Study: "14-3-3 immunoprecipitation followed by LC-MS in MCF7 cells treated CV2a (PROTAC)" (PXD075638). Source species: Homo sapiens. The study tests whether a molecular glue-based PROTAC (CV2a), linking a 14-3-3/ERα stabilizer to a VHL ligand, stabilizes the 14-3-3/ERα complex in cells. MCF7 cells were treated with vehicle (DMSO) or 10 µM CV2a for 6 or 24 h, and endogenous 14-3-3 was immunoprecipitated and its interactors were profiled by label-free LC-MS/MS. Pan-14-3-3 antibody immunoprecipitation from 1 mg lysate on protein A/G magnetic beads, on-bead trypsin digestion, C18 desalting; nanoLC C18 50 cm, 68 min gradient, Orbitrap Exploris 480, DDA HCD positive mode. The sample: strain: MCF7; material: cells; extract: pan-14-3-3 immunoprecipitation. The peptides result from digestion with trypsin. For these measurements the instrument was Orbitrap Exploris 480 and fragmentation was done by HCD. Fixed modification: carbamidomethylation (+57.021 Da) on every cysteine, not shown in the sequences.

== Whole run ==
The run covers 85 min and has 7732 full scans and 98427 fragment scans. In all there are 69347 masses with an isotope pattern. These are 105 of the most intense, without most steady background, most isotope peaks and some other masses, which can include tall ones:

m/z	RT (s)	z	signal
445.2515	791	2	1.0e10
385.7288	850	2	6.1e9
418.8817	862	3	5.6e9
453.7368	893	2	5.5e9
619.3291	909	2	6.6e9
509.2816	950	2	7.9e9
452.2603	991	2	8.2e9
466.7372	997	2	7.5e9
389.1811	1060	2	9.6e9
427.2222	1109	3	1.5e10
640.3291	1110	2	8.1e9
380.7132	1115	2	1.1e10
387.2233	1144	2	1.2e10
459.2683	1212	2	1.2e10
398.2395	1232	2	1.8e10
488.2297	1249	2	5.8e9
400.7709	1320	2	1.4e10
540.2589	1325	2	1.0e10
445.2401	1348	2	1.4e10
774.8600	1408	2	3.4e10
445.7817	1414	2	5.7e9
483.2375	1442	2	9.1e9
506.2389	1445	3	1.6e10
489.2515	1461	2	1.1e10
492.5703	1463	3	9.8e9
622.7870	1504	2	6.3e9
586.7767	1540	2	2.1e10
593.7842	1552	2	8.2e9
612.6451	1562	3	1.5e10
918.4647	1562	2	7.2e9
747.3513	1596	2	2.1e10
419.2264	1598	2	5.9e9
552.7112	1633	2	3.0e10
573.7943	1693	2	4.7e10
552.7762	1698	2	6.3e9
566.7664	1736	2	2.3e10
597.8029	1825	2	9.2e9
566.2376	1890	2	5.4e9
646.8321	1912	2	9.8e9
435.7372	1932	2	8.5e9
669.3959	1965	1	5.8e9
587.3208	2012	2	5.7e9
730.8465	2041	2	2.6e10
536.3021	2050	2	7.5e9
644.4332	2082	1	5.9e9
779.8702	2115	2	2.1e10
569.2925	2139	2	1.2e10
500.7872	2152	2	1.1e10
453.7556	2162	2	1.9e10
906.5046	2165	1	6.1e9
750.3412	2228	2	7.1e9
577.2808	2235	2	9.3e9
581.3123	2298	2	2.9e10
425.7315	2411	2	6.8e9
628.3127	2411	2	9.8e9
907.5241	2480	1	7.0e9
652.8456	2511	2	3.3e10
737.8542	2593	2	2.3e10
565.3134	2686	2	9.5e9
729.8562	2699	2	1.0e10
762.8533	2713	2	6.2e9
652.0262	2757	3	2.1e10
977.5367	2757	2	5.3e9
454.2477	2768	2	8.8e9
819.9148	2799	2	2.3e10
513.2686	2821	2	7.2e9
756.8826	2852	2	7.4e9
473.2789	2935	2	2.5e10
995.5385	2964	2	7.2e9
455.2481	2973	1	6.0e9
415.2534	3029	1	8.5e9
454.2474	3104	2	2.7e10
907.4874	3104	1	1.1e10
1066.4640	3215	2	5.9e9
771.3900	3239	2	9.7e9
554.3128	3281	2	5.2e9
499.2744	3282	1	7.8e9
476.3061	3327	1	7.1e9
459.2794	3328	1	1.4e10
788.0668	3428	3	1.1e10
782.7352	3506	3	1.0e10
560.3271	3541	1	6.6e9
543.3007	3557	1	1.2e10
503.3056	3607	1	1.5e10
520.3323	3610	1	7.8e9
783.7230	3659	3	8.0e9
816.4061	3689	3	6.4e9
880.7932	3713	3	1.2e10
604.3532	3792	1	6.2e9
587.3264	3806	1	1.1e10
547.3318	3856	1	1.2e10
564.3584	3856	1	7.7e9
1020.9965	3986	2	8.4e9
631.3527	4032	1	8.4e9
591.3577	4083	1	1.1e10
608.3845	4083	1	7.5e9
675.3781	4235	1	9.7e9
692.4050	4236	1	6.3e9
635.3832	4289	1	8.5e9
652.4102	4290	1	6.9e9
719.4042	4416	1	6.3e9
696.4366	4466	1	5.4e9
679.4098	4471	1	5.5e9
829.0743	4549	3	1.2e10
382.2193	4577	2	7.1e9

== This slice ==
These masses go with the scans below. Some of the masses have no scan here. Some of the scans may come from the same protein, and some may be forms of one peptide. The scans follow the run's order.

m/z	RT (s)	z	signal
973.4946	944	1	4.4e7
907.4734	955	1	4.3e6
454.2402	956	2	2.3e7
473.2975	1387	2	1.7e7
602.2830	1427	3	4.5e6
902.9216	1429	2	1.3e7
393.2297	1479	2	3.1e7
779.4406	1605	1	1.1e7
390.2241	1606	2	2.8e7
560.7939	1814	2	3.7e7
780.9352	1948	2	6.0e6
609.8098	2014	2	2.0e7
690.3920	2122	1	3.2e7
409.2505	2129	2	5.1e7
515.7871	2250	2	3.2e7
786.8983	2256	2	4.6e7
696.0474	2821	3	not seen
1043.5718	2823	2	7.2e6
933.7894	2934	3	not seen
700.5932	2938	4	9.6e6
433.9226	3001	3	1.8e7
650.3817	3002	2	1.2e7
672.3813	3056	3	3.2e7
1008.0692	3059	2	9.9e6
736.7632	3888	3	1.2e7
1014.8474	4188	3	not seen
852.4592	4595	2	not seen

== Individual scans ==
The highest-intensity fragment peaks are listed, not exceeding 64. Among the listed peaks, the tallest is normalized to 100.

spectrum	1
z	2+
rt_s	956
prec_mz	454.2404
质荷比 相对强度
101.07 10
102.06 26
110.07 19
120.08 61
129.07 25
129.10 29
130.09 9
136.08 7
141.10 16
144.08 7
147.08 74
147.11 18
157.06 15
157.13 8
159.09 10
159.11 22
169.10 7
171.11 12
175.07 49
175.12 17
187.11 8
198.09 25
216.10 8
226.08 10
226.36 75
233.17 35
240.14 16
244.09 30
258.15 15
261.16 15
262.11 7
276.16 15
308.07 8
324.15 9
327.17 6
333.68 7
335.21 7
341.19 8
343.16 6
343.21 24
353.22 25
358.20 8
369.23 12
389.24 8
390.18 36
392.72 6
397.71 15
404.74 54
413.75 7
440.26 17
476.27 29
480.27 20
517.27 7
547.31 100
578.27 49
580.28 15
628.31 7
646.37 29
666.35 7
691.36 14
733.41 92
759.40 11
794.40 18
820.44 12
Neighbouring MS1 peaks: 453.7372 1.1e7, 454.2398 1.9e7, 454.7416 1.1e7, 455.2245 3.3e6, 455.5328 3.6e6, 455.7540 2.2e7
Peak annotations: 147.11 [y1+], 276.16 [y2+], 389.24 [y3+], 476.27 [y4+], 547.31 [y5+], 646.37 [y6+], 733.41 [y7+], 820.44 [y8+], 175.07 [b2+], 262.11 [b3+], 129.10 [y1-H2O+], 130.09 [y1-NH3+], 258.15 [y2-H2O+], 358.20 [y7-H2O++], 157.06 [b2-H2O+], 244.09 [b3-H2O+], 343.16 [b4-H2O+], 147.08 [a2+], 102.06 [Imm-E]
Putative peptide: SSSVASLEK
Chance of being right: 0.99
Close rivals: none found
Source protein: Protein capicua homolog (CIC, Q96RK0)

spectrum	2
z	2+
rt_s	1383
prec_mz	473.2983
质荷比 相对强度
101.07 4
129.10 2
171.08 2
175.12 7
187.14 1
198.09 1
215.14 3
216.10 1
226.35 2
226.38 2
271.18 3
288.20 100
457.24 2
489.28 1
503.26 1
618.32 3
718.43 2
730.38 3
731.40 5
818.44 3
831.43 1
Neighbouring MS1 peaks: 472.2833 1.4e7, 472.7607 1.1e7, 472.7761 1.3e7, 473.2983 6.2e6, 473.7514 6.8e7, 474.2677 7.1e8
Peak annotations: 175.12 [y1+], 288.20 [y2+], 718.43 [y6+], 271.18 [y2-NH3+]
Putative peptide: KVFSPVIR
Chance of being right: 0.90
Close rivals: none found
Source protein: Protein capicua homolog (CIC, Q96RK0)

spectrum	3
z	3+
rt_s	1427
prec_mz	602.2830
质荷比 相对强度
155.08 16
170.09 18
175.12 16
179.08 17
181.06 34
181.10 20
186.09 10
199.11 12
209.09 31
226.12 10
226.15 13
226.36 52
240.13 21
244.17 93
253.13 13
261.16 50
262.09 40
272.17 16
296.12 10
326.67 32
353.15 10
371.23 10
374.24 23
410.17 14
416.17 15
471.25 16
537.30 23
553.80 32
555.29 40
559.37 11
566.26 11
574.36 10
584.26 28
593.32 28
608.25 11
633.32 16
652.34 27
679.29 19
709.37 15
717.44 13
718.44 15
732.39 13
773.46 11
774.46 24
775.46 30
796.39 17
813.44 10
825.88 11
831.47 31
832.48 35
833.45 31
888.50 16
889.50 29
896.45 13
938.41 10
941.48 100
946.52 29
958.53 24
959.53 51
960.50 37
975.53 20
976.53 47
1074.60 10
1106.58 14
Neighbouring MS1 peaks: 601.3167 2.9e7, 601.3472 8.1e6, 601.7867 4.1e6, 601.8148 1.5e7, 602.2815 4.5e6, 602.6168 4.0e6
Peak annotations: 175.12 [y1+], 272.17 [y2+], 555.29 [y5+], 652.34 [y6+], 326.67 [y6++], 709.37 [y7+], 796.39 [y8+], 825.88 [y16++], 155.08 [b2+], 938.41 [b9+]
Putative peptide: GPPPTTEEEASGPPGEPR
Chance of being right: 0.90
Close rivals: none found
Source protein: Protein capicua homolog (CIC, Q96RK0)

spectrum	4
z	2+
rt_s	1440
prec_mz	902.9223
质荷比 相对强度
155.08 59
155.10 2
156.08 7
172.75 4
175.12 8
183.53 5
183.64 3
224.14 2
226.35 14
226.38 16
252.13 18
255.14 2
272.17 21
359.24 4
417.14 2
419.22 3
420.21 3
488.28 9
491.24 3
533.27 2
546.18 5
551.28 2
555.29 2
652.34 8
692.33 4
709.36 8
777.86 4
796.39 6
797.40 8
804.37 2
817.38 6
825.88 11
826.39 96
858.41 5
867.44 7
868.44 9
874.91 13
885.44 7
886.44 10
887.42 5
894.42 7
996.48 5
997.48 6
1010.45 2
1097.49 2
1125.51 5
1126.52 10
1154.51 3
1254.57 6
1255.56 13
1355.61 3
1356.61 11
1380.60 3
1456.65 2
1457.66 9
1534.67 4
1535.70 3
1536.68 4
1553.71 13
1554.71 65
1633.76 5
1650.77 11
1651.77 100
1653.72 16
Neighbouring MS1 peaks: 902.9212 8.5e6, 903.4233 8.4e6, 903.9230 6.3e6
Same neutral mass as scan 3, in a different charge state and at about the same time. Recurring here: scan 3's b2+, y1+, y2+, y5+, y6+, y7+, y8+ and y16++.
Peak annotations: 175.12 [y1+], 272.17 [y2+], 555.29 [y5+], 652.34 [y6+], 709.36 [y7+], 796.39 [y8+], 867.44 [y9+], 996.48 [y10+], 1125.51 [y11+], 1254.57 [y12+], 1355.61 [y13+], 1456.65 [y14+], 1553.71 [y15+], 1650.77 [y16+], 825.88 [y16++], 155.08 [b2+], 252.13 [b3+], 551.28 [b6+], 255.14 [y2-NH3+], 692.33 [y7-NH3+], 1535.70 [y15-H2O+], 1536.68 [y15-NH3+], 817.38 [y16-NH3++], 533.27 [b6-H2O+], 224.14 [a3+], 894.42 [precursor-NH3++]
Putative peptide: GPPPTTEEEASGPPGEPR
Chance of being right: 0.99
Close rivals: none found
Source protein: Protein capicua homolog (CIC, Q96RK0)

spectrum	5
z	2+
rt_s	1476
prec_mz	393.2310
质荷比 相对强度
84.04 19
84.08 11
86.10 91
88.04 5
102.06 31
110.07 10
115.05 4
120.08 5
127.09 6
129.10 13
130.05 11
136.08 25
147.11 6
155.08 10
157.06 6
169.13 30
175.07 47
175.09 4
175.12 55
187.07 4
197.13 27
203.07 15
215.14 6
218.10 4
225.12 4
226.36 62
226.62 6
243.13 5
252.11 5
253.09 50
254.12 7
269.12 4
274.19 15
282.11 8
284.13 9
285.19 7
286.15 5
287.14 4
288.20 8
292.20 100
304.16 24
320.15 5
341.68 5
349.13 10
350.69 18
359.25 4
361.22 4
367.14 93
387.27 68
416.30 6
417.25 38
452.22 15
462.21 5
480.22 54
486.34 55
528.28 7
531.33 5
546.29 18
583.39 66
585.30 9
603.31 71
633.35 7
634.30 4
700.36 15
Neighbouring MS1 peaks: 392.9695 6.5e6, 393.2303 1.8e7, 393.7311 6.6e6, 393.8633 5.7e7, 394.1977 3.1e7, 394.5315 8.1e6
Peak annotations: 175.12 [y1+], 274.19 [y2+], 387.27 [y3+], 486.34 [y4+], 583.39 [y5+], 292.20 [y5++], 203.07 [b2+], 282.11 [b3-H2O+], 88.04 [a1+], 175.07 [a2+], 86.10 [Imm-L/I]
Putative peptide: DSPVIVR
Chance of being right: 0.85
Close rivals: none found
Source protein: Protein capicua homolog (CIC, Q96RK0)
Likely interfering peptide: DHNIPGELER, 3+, precursor 393.86. Ions: 253.09 [b2+], 304.16 [y2+], 367.14 [b3+], 417.25 [y3+], 480.22 [b4+], 546.29 [y4+], 603.31 [y5+], 700.36 [y6+]

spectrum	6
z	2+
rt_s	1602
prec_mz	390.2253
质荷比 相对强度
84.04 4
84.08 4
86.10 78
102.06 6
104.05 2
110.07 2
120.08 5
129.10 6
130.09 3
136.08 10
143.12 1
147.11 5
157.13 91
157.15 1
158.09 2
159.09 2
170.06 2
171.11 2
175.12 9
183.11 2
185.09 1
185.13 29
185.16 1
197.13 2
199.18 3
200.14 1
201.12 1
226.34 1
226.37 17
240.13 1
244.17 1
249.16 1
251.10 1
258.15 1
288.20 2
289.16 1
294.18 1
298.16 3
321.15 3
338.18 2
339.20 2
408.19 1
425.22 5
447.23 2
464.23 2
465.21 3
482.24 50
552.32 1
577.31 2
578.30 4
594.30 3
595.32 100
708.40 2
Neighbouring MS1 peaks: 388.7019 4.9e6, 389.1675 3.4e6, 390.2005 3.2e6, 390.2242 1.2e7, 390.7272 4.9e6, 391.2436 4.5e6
Peak annotations: 175.12 [y1+], 338.18 [y2+], 425.22 [y3+], 482.24 [y4+], 595.32 [y5+], 298.16 [y5++], 708.40 [y6+], 185.13 [b2+], 158.09 [y1-NH3+], 321.15 [y2-NH3+], 408.19 [y3-NH3+], 464.23 [y4-H2O+], 465.21 [y4-NH3+], 577.31 [y5-H2O+], 578.30 [y5-NH3+], 289.16 [y5-H2O++], 157.13 [a2+], 143.12 [internal-LG-CO], 171.11 [internal-LG], 240.13 [internal-LGS-H2O], 251.10 [internal-SY], 258.15 [internal-LGS], 86.10 [Imm-L/I], 136.08 [Imm-Y]
Putative peptide: AILGSYR
Chance of being right: 0.99
Close rivals: none found
Source protein: Protein capicua homolog (CIC, Q96RK0)

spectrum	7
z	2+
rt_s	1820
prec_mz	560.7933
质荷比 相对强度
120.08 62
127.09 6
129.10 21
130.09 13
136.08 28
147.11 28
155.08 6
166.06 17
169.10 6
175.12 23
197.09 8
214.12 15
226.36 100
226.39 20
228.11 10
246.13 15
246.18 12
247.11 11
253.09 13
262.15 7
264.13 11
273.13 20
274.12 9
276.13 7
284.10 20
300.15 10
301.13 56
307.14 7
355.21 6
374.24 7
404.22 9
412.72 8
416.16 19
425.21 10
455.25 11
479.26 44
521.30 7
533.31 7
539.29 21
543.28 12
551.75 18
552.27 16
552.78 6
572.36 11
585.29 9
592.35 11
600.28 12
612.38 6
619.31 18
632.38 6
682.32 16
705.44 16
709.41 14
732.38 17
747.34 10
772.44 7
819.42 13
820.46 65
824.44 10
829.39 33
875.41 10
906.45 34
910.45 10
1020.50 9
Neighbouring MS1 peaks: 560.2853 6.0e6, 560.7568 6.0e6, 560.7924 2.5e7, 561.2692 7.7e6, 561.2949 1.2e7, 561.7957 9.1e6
Peak annotations: 147.11 [y1+], 246.18 [y2+], 374.24 [y3+], 521.30 [y4+], 592.35 [y5+], 705.44 [y6+], 820.46 [y7+], 479.26 [y8++], 301.13 [b2+], 416.16 [b3+], 600.28 [b5+], 747.34 [b6+], 875.41 [b7+], 129.10 [y1-H2O+], 130.09 [y1-NH3+], 273.13 [a2+], 300.15 [internal-DLA], 120.08 [Imm-F], 136.08 [Imm-Y]
Putative peptide: YHDLAFQVK
Chance of being right: 0.99
Close rivals: none found
Source protein: Protein capicua homolog (CIC, Q96RK0)

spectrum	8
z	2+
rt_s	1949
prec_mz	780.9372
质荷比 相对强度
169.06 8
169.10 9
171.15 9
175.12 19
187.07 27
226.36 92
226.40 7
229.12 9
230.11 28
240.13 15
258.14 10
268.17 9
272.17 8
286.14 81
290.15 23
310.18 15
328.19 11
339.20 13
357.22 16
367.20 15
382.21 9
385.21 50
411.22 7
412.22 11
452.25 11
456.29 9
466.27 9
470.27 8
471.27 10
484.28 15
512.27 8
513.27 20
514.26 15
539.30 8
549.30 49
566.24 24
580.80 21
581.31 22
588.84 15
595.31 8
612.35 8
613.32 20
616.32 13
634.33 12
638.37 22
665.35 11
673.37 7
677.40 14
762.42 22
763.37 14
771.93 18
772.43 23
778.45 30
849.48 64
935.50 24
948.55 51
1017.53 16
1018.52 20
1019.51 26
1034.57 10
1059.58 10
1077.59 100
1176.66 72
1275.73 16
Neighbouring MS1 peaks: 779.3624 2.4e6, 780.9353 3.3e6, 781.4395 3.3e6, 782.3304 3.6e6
Peak annotations: 310.18 [y2+], 452.25 [y4+], 549.30 [y5+], 677.40 [y6+], 778.45 [y7+], 849.48 [y8+], 948.55 [y9+], 1077.59 [y10+], 539.30 [y10++], 1176.66 [y11+], 588.84 [y11++], 1275.73 [y12+], 638.37 [y12++], 187.07 [b2+], 286.14 [b3+], 385.21 [b4+], 484.28 [b5+], 613.32 [b6+], 1059.58 [y10-H2O+], 169.06 [b2-H2O+], 367.20 [b4-H2O+], 466.27 [b5-H2O+], 595.31 [b6-H2O+], 258.14 [a3+], 357.22 [a4+], 771.93 [precursor-H2O++], 169.10 [internal-PA], 229.12 [internal-VE], 240.13 [internal-PAA], 328.19 [internal-VVE], 772.43 [precursor-H2O++ isotope]
Putative peptide: EGVVVEVATKPAAYK
Chance of being right: 0.99
Close rivals: none found
Source protein: Protein capicua homolog (CIC, Q96RK0)

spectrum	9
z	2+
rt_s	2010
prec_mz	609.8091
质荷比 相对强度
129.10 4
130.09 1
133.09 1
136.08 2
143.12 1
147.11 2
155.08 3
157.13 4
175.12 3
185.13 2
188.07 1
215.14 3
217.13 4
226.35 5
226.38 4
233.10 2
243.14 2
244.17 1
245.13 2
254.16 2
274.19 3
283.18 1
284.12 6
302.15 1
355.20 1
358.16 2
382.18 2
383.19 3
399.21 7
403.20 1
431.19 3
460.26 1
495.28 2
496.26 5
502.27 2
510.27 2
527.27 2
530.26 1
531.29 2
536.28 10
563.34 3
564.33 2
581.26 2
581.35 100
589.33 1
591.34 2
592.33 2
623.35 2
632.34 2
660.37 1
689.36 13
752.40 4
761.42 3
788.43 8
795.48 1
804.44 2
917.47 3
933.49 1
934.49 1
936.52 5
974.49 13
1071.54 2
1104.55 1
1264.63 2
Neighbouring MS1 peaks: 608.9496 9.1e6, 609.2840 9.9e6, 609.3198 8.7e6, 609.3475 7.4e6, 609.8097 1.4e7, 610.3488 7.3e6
Peak annotations: 175.12 [y1+], 274.19 [y2+], 460.26 [y4+], 531.29 [y5+], 632.34 [y6+], 689.36 [y7+], 788.43 [y8+], 917.47 [y9+], 974.49 [y10+], 1071.54 [y11+], 536.28 [y11++], 245.13 [b2+], 302.15 [b3+], 431.19 [b4+], 530.26 [b5+], 527.27 [y11-H2O++], 217.13 [a2+], 403.20 [a4+], 502.27 [a5+], 284.12 [internal-PGE], 383.19 [internal-PGEV]
Putative peptide: FPGEVGTAGEVR
Chance of being right: 0.99
Close rivals: none found
Source protein: Protein capicua homolog (CIC, Q96RK0)

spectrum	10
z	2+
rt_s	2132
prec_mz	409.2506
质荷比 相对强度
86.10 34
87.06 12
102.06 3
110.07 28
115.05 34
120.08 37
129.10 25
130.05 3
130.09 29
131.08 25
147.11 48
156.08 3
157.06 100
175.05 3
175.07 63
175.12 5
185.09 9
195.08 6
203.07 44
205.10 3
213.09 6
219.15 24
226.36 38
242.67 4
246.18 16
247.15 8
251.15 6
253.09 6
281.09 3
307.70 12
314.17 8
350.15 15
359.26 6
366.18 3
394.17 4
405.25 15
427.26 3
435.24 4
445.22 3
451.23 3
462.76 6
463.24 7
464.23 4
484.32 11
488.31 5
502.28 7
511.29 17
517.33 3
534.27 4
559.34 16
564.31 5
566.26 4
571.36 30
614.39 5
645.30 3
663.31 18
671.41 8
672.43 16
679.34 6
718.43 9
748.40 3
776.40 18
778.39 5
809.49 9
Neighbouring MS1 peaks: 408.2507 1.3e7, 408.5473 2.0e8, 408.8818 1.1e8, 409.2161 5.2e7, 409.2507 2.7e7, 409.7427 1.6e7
Peak annotations: 175.12 [y1+], 484.32 [y4+], 242.67 [y4++], 571.36 [y5+], 718.43 [y6+], 247.15 [b2+], 219.15 [a2+], 86.10 [Imm-L/I], 120.08 [Imm-F]
Putative peptide: VFSPVIR
Chance of being right: 0.90
Close rivals: none found
Source protein: Protein capicua homolog (CIC, Q96RK0)
Likely interfering peptide: SDPDHLAELVK, 3+, precursor 408.55. Ions: 147.11 [y1+], 203.07 [b2+], 246.18 [y2+], 359.26 [y3+], 488.31 [y4+], 559.34 [y5+], 672.43 [y6+], 809.49 [y7+]

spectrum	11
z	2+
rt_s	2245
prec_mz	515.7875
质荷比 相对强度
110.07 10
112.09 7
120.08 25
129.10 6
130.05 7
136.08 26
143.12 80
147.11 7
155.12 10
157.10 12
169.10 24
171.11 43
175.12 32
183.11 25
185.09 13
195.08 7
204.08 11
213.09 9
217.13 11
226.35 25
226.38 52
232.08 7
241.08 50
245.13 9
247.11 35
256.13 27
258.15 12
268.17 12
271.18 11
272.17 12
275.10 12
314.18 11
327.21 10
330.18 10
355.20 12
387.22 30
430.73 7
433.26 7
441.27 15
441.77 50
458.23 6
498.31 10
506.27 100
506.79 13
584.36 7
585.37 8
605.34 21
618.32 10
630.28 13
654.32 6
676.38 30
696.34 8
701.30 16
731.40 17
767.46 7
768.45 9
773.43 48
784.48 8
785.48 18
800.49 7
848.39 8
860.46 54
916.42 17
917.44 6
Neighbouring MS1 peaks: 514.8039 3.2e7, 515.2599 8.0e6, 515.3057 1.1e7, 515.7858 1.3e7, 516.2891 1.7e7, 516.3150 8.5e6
Peak annotations: 175.12 [y1+], 506.27 [y4+], 605.34 [y5+], 676.38 [y6+], 773.43 [y7+], 387.22 [y7++], 860.46 [y8+], 430.73 [y8++], 171.11 [b2+], 258.15 [b3+], 355.20 [b4+], 330.18 [y6-NH3++], 143.12 [a2+], 327.21 [a4+], 157.10 [internal-SP-CO], 169.10 [internal-PA], 185.09 [internal-SP], 217.13 [internal-PF-CO], 245.13 [internal-PF], 256.13 [internal-SPA], 268.17 [internal-PAV], 112.09 [Imm-R-NH3], 120.08 [Imm-F]
Putative peptide: AVSPAVPFSR
Chance of being right: 0.99
Close rivals: none found
Source protein: Protein capicua homolog (CIC, Q96RK0)

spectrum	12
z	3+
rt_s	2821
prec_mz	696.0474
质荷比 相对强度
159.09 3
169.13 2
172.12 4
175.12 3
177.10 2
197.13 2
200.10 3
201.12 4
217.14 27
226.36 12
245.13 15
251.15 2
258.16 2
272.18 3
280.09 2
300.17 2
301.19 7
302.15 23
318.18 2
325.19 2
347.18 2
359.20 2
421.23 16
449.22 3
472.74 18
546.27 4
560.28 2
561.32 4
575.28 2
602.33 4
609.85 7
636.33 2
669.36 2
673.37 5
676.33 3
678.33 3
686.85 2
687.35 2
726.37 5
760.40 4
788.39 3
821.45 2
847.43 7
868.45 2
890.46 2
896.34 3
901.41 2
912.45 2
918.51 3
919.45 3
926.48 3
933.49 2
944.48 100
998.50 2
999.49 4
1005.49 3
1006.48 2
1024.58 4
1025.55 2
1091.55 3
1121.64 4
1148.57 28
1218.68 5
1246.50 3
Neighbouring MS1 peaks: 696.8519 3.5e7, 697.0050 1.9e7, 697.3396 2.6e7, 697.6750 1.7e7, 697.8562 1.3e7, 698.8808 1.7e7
Peak annotations: 301.19 [y3+], 1024.58 [y11+], 1121.64 [y12+], 561.32 [y12++], 1218.68 [y13+], 609.85 [y13++], 200.10 [b2+], 669.36 [b7+], 868.45 [b9+]
Putative peptide: AQSVSPVQAPPPGGSAQLLPGK
Chance of being right: 0.90
Close rivals: none found
Source protein: Protein capicua homolog (CIC, Q96RK0)

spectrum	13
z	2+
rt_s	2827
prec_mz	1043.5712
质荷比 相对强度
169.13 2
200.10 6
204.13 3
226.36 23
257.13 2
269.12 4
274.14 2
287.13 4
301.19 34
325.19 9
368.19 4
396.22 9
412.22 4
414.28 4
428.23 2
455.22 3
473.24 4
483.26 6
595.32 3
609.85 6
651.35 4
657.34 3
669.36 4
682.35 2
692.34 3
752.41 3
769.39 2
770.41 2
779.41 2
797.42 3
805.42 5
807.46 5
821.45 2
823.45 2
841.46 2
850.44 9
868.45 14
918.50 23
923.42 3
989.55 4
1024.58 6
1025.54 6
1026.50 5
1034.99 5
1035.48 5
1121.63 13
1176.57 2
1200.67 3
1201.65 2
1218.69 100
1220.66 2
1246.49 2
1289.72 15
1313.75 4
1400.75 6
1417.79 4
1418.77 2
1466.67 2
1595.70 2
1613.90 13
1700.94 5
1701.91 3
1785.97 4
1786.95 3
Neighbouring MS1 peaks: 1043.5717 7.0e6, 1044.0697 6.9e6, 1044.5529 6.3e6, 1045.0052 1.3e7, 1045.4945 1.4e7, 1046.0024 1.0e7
The same neutral mass as scan 12, at another charge and at about the same time. Recurring here: that scan's b2+, b7+, b9+, y3+, y11+, y12+, y13+ and y13++.
Peak annotations: 204.13 [y2+], 301.19 [y3+], 414.28 [y4+], 1024.58 [y11+], 1121.63 [y12+], 1218.69 [y13+], 609.85 [y13++], 1289.72 [y14+], 1417.79 [y15+], 1613.90 [y17+], 807.46 [y17++], 1700.94 [y18+], 200.10 [b2+], 287.13 [b3+], 473.24 [b5+], 669.36 [b7+], 797.42 [b8+], 868.45 [b9+], 1785.97 [b19+], 1200.67 [y13-H2O+], 1201.65 [y13-NH3+], 1400.75 [y15-NH3+], 269.12 [b3-H2O+], 455.22 [b5-H2O+], 651.35 [b7-H2O+], 779.41 [b8-H2O+], 850.44 [b9-H2O+], 274.14 [internal-SVS], 325.19 [internal-PVQ], 396.22 [internal-PVQA], 412.22 [internal-SPVQ]
Putative peptide: AQSVSPVQAPPPGGSAQLLPGK
Chance of being right: 0.99
Close rivals: none found
Source protein: Protein capicua homolog (CIC, Q96RK0)

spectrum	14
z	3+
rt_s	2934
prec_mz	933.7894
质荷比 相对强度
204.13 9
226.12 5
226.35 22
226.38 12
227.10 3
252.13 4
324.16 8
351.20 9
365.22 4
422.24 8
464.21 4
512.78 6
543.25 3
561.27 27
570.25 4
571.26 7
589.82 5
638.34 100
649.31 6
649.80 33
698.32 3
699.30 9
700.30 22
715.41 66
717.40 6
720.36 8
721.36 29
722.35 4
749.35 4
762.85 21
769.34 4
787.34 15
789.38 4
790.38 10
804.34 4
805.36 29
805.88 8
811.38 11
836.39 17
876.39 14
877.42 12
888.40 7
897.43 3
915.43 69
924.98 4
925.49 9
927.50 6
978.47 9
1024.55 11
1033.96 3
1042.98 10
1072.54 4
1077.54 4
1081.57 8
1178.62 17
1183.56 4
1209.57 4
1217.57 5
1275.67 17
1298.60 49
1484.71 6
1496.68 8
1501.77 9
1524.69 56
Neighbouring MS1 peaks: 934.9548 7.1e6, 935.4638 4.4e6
Peak annotations: 204.13 [y2+], 351.20 [y3+], 422.24 [y4+], 715.41 [y7+], 927.50 [y9+], 1024.55 [y10+], 512.78 [y10++], 1081.57 [y11+], 1178.62 [y12+], 589.82 [y12++], 1275.67 [y13+], 638.34 [y13++], 1501.77 [y15+], 876.39 [b7+], 1183.56 [b10+], 1298.60 [b11+], 649.80 [b11++], 698.32 [b12++], 1524.69 [b13+], 762.85 [b13++], 811.38 [b14++], 888.40 [b16++], 1042.98 [b19++], 227.10 [internal-PE], 252.13 [internal-PPG], 324.16 [internal-PEP], 365.22 [internal-PPVA], 464.21 [internal-PGPPD], 561.27 [internal-PPGPPD]
Putative peptide: SSFTHCRPPLDPEPPGPPDPPVAFGK
Chance of being right: 0.99
Close rivals: none found
Source protein: Protein capicua homolog (CIC, Q96RK0)

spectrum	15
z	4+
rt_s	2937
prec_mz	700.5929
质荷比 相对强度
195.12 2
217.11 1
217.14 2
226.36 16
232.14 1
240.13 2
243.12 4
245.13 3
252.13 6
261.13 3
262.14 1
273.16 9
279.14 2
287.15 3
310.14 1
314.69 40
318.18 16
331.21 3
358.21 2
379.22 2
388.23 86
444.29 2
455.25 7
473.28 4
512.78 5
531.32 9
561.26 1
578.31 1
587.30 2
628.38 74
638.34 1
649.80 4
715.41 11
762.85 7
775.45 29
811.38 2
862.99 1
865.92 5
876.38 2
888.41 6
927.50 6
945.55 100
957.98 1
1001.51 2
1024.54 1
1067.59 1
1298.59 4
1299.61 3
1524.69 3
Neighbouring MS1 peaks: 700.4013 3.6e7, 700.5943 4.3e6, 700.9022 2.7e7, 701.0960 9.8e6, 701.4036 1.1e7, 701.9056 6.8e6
Same neutral mass as scan 14, in a different charge state and at about the same time. Recurring here: that scan's b13+, b13++, b14++, b16++, y7+, y9+, y10++ and y13++.
Peak annotations: 715.41 [y7+], 358.21 [y7++], 927.50 [y9+], 512.78 [y10++], 638.34 [y13++], 876.38 [b7+], 1298.59 [b11+], 649.80 [b11++], 1524.69 [b13+], 762.85 [b13++], 811.38 [b14++], 888.41 [b16++], 455.25 [y9-H2O++]
Putative peptide: SSFTHCRPPLDPEPPGPPDPPVAFGK
Chance of being right: 0.90
Close rivals: none found
Source protein: Protein capicua homolog (CIC, Q96RK0)

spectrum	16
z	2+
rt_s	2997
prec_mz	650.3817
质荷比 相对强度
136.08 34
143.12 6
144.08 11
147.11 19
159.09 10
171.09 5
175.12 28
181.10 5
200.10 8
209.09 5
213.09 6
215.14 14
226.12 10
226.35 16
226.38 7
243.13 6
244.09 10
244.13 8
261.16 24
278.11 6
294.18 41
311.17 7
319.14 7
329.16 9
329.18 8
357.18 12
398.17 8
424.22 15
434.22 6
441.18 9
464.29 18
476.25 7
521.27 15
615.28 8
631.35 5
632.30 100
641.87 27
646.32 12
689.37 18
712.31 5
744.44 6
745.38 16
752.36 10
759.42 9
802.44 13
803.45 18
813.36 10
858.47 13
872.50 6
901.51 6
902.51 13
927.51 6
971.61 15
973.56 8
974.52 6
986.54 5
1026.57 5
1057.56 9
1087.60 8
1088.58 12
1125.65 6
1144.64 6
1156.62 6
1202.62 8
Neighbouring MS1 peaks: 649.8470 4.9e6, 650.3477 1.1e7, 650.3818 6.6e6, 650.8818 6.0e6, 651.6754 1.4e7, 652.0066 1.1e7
Peak annotations: 175.12 [y1+], 971.61 [y9+], 329.16 [b3+], 759.42 [b7+], 927.51 [b9+], 1026.57 [b10+], 1125.65 [b11+], 641.87 [precursor-NH3++]
Putative peptide: RGDGLFLPAVVR
Chance of being right: 0.90
Close rivals: none found
Source protein: Protein capicua homolog (CIC, Q96RK0)
Likely interfering peptide: EIAQLVEDVQR, 2+, precursor 650.35. Ions: 243.13 [b2+], 646.32 [y5+], 745.38 [y6+], 858.47 [y7+], 1057.56 [y9+]

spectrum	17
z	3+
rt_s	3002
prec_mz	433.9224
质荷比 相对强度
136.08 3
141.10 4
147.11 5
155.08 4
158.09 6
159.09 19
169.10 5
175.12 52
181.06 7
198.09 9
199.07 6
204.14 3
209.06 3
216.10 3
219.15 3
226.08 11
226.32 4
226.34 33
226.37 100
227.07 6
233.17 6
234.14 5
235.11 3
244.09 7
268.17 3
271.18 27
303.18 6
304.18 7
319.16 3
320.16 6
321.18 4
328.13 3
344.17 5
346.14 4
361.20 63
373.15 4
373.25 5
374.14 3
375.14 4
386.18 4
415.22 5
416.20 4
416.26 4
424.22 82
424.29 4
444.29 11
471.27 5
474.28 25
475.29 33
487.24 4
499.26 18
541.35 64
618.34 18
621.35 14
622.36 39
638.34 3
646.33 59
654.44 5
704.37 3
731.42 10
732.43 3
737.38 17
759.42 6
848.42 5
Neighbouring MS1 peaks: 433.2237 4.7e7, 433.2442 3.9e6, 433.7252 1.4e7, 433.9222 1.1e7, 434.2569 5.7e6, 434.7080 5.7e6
Peak annotations: 175.12 [y1+], 373.25 [y3+], 444.29 [y4+], 541.35 [y5+], 271.18 [y5++], 654.44 [y6+], 386.18 [b4+], 499.26 [b5+], 646.33 [b6+], 759.42 [b7+], 158.09 [y1-NH3+], 471.27 [a5+], 618.34 [a6+], 731.42 [a7+], 268.17 [internal-PAV]
Putative peptide: RGDGLFLPAVVR
Chance of being right: 0.99
Close rivals: none found
Source protein: Protein capicua homolog (CIC, Q96RK0)

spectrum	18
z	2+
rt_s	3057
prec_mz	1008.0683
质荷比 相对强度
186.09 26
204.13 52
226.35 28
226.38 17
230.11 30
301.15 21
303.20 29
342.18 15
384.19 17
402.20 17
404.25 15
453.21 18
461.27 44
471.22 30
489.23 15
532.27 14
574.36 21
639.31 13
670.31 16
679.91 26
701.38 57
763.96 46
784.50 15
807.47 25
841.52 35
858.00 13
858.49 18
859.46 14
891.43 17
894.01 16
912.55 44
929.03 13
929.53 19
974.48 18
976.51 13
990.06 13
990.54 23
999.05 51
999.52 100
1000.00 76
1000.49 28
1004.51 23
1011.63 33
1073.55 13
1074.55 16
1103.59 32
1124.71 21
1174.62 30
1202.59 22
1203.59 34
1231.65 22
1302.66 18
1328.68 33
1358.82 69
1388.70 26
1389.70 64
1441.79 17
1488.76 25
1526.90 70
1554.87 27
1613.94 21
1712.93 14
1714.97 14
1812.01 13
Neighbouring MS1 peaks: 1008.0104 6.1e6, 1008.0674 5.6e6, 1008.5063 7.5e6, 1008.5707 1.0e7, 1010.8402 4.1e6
Peak annotations: 204.13 [y2+], 303.20 [y3+], 404.25 [y4+], 461.27 [y5+], 574.36 [y6+], 784.50 [y8+], 841.52 [y9+], 912.55 [y10+], 1011.63 [y11+], 1124.71 [y12+], 1358.82 [y14+], 679.91 [y14++], 1526.90 [y16+], 763.96 [y16++], 1613.94 [y17+], 807.47 [y17++], 858.00 [y18++], 929.03 [y20++], 230.11 [b3+], 301.15 [b4+], 402.20 [b5+], 489.23 [b6+], 891.43 [b10+], 1004.51 [b11+], 1103.59 [b12+], 1174.62 [b13+], 1231.65 [b14+], 1441.79 [b16+], 1554.87 [b17+], 1712.93 [b19+], 1812.01 [b20+], 384.19 [b5-H2O+], 471.22 [b6-H2O+], 639.31 [b8-H2O+], 929.53 [y20++ isotope]
Putative peptide: SAAATSPAPHLVAGPLLGTVGK
Chance of being right: 0.99
Close rivals: none found
Source protein: Protein capicua homolog (CIC, Q96RK0)
Likely interfering peptide: GQVGGQVSVEVDSAPGTDLAK, 2+, precursor 1007.51. Ions: 186.09 [b2+], 342.18 [b4+], 701.38 [y7+], 859.46 [y9+], 974.48 [y10+], 1073.55 [y11+], 1202.59 [y12+], 1388.70 [y14+]

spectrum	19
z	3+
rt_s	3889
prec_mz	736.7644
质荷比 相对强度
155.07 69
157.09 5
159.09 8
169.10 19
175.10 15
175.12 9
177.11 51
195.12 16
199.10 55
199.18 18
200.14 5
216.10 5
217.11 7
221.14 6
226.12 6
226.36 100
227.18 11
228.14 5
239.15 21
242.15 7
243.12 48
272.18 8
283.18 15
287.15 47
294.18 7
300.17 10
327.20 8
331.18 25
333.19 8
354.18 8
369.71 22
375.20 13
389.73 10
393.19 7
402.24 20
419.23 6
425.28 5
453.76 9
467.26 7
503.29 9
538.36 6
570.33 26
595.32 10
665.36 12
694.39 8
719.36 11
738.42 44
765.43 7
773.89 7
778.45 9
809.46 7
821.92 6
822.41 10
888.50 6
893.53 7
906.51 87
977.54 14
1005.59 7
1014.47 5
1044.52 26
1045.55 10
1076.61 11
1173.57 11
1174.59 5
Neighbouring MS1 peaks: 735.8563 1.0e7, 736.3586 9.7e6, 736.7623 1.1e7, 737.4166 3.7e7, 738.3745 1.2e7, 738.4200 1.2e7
Peak annotations: 402.24 [y4+], 570.33 [y6+], 738.42 [y8+], 369.71 [y8++], 809.46 [y9+], 906.51 [y10+], 453.76 [y10++], 977.54 [y11+], 1076.61 [y12+], 227.18 [b2+], 425.28 [b4+], 538.36 [b5+], 228.14 [y5-H2O++], 888.50 [y10-H2O+], 199.18 [a2+], 226.12 [internal-APG], 354.18 [internal-PQQ], 467.26 [internal-LPQQ], 595.32 [internal-PQQLQ], 665.36 [internal-PTLPQQ], 694.39 [internal-PQQLQV]
Putative peptide: ILPTLPQQLQVAPAPAPAPGTK
Chance of being right: 0.90
Close rivals: none found
Source protein: Protein capicua homolog (CIC, Q96RK0)

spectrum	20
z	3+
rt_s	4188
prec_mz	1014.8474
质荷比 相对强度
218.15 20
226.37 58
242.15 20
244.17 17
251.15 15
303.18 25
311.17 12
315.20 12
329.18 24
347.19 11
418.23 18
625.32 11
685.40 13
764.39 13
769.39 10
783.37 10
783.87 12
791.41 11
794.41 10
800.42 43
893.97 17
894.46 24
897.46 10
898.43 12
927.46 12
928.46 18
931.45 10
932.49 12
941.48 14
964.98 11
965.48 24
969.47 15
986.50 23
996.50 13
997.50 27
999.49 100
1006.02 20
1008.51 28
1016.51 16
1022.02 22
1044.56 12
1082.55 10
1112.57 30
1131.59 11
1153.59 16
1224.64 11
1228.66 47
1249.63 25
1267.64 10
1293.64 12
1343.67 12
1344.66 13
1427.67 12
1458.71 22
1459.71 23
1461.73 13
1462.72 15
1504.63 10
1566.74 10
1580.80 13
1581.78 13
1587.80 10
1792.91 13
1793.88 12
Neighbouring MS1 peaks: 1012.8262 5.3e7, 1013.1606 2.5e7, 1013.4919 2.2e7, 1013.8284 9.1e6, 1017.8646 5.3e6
Peak annotations: 244.17 [y2+], 315.20 [y3+], 1153.59 [y11+], 1224.64 [y12+], 1580.80 [y16+], 764.39 [b9+], 932.49 [b11+], 1461.73 [b16+], 1082.55 [y22-NH3++], 1267.64 [y26-NH3++], 1112.57 [b13-H2O+], 1008.51 [precursor-H2O+++], 1462.72 [b16+ isotope]
Putative peptide: GPPAPATATPAPTSPFPSATAGSMTYSLVAPK as its M+1 isotope
Chance of being right: 0.60
Close rivals: none found
Source protein: Protein capicua homolog (CIC, Q96RK0), if the peptide is right

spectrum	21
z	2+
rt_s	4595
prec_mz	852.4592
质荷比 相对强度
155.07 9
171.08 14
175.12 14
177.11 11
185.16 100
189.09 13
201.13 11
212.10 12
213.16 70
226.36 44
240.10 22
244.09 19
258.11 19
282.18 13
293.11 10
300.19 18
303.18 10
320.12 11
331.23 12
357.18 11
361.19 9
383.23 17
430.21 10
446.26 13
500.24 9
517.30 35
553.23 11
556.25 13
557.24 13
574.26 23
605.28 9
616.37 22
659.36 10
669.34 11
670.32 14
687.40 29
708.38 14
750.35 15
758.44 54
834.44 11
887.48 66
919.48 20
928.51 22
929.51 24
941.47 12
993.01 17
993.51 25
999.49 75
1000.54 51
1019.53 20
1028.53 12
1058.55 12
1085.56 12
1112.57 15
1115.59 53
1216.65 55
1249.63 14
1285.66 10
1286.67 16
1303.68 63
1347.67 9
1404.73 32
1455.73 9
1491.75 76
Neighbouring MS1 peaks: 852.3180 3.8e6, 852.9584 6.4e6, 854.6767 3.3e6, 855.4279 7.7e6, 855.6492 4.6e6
Peak annotations: 331.23 [y3+], 446.26 [y4+], 517.30 [y5+], 616.37 [y6+], 687.40 [y7+], 758.44 [y8+], 887.48 [y9+], 1115.59 [y11+], 1216.65 [y12+], 1303.68 [y13+], 1404.73 [y14+], 1491.75 [y15+], 213.16 [b2+], 300.19 [b3+], 1285.66 [y13-H2O+], 282.18 [b3-H2O+], 383.23 [b4-H2O+], 185.16 [a2+], 171.08 [internal-ST-H2O], 189.09 [internal-ST], 201.13 [internal-LS], 258.11 [internal-ADA], 357.18 [internal-AVAD]
Putative peptide: VLSTSTDLEAAVADALK
Chance of being right: 0.99
Close rivals: none found
Source protein: CLIP-associating protein 1 (CLASP1, Q7Z460)

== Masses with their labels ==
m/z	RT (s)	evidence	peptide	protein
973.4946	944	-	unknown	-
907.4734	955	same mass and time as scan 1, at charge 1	SSSVASLEK	CIC
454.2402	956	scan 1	SSSVASLEK	CIC
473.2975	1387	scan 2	KVFSPVIR	CIC
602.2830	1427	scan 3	GPPPTTEEEASGPPGEPR	CIC
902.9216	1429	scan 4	GPPPTTEEEASGPPGEPR	CIC
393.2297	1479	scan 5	DSPVIVR	CIC
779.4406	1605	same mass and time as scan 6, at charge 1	AILGSYR	CIC
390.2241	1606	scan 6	AILGSYR	CIC
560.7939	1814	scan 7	YHDLAFQVK	CIC
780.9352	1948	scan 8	EGVVVEVATKPAAYK	CIC
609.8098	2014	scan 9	FPGEVGTAGEVR	CIC
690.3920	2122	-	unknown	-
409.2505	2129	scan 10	VFSPVIR	CIC
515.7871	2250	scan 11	AVSPAVPFSR	CIC
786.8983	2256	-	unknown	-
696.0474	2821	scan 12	AQSVSPVQAPPPGGSAQLLPGK	CIC
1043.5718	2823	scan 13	AQSVSPVQAPPPGGSAQLLPGK	CIC
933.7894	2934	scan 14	SSFTHCRPPLDPEPPGPPDPPVAFGK	CIC
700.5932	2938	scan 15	SSFTHCRPPLDPEPPGPPDPPVAFGK	CIC
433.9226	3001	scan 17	RGDGLFLPAVVR	CIC
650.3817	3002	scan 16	RGDGLFLPAVVR	CIC
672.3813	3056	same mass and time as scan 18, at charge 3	SAAATSPAPHLVAGPLLGTVGK	CIC
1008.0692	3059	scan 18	SAAATSPAPHLVAGPLLGTVGK	CIC
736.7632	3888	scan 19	ILPTLPQQLQVAPAPAPAPGTK	CIC
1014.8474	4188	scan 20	GPPAPATATPAPTSPFPSATAGSMTYSLVAPK as its M+1 isotope (uncertain)	CIC, if the peptide is right
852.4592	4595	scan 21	VLSTSTDLEAAVADALK	CLASP1

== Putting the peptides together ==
- Scans 1, 2, 3, 4, 5, 6, 7, 8, 9, 10, 11, 12, 13, 14, 15, 16, 17, 18 and 19: 15 peptides of Protein capicua homolog (CIC, Q96RK0). These scans cover residues 211-222, 283-297, 454-462, 766-775, 808-814, 824-835, 1031-1048, 1158-1166, 1402-1435, 1643-1664, 1737-1758, 1809-1830 and 2294-2300 of its 2517 residues. Scan 20 may belong here too.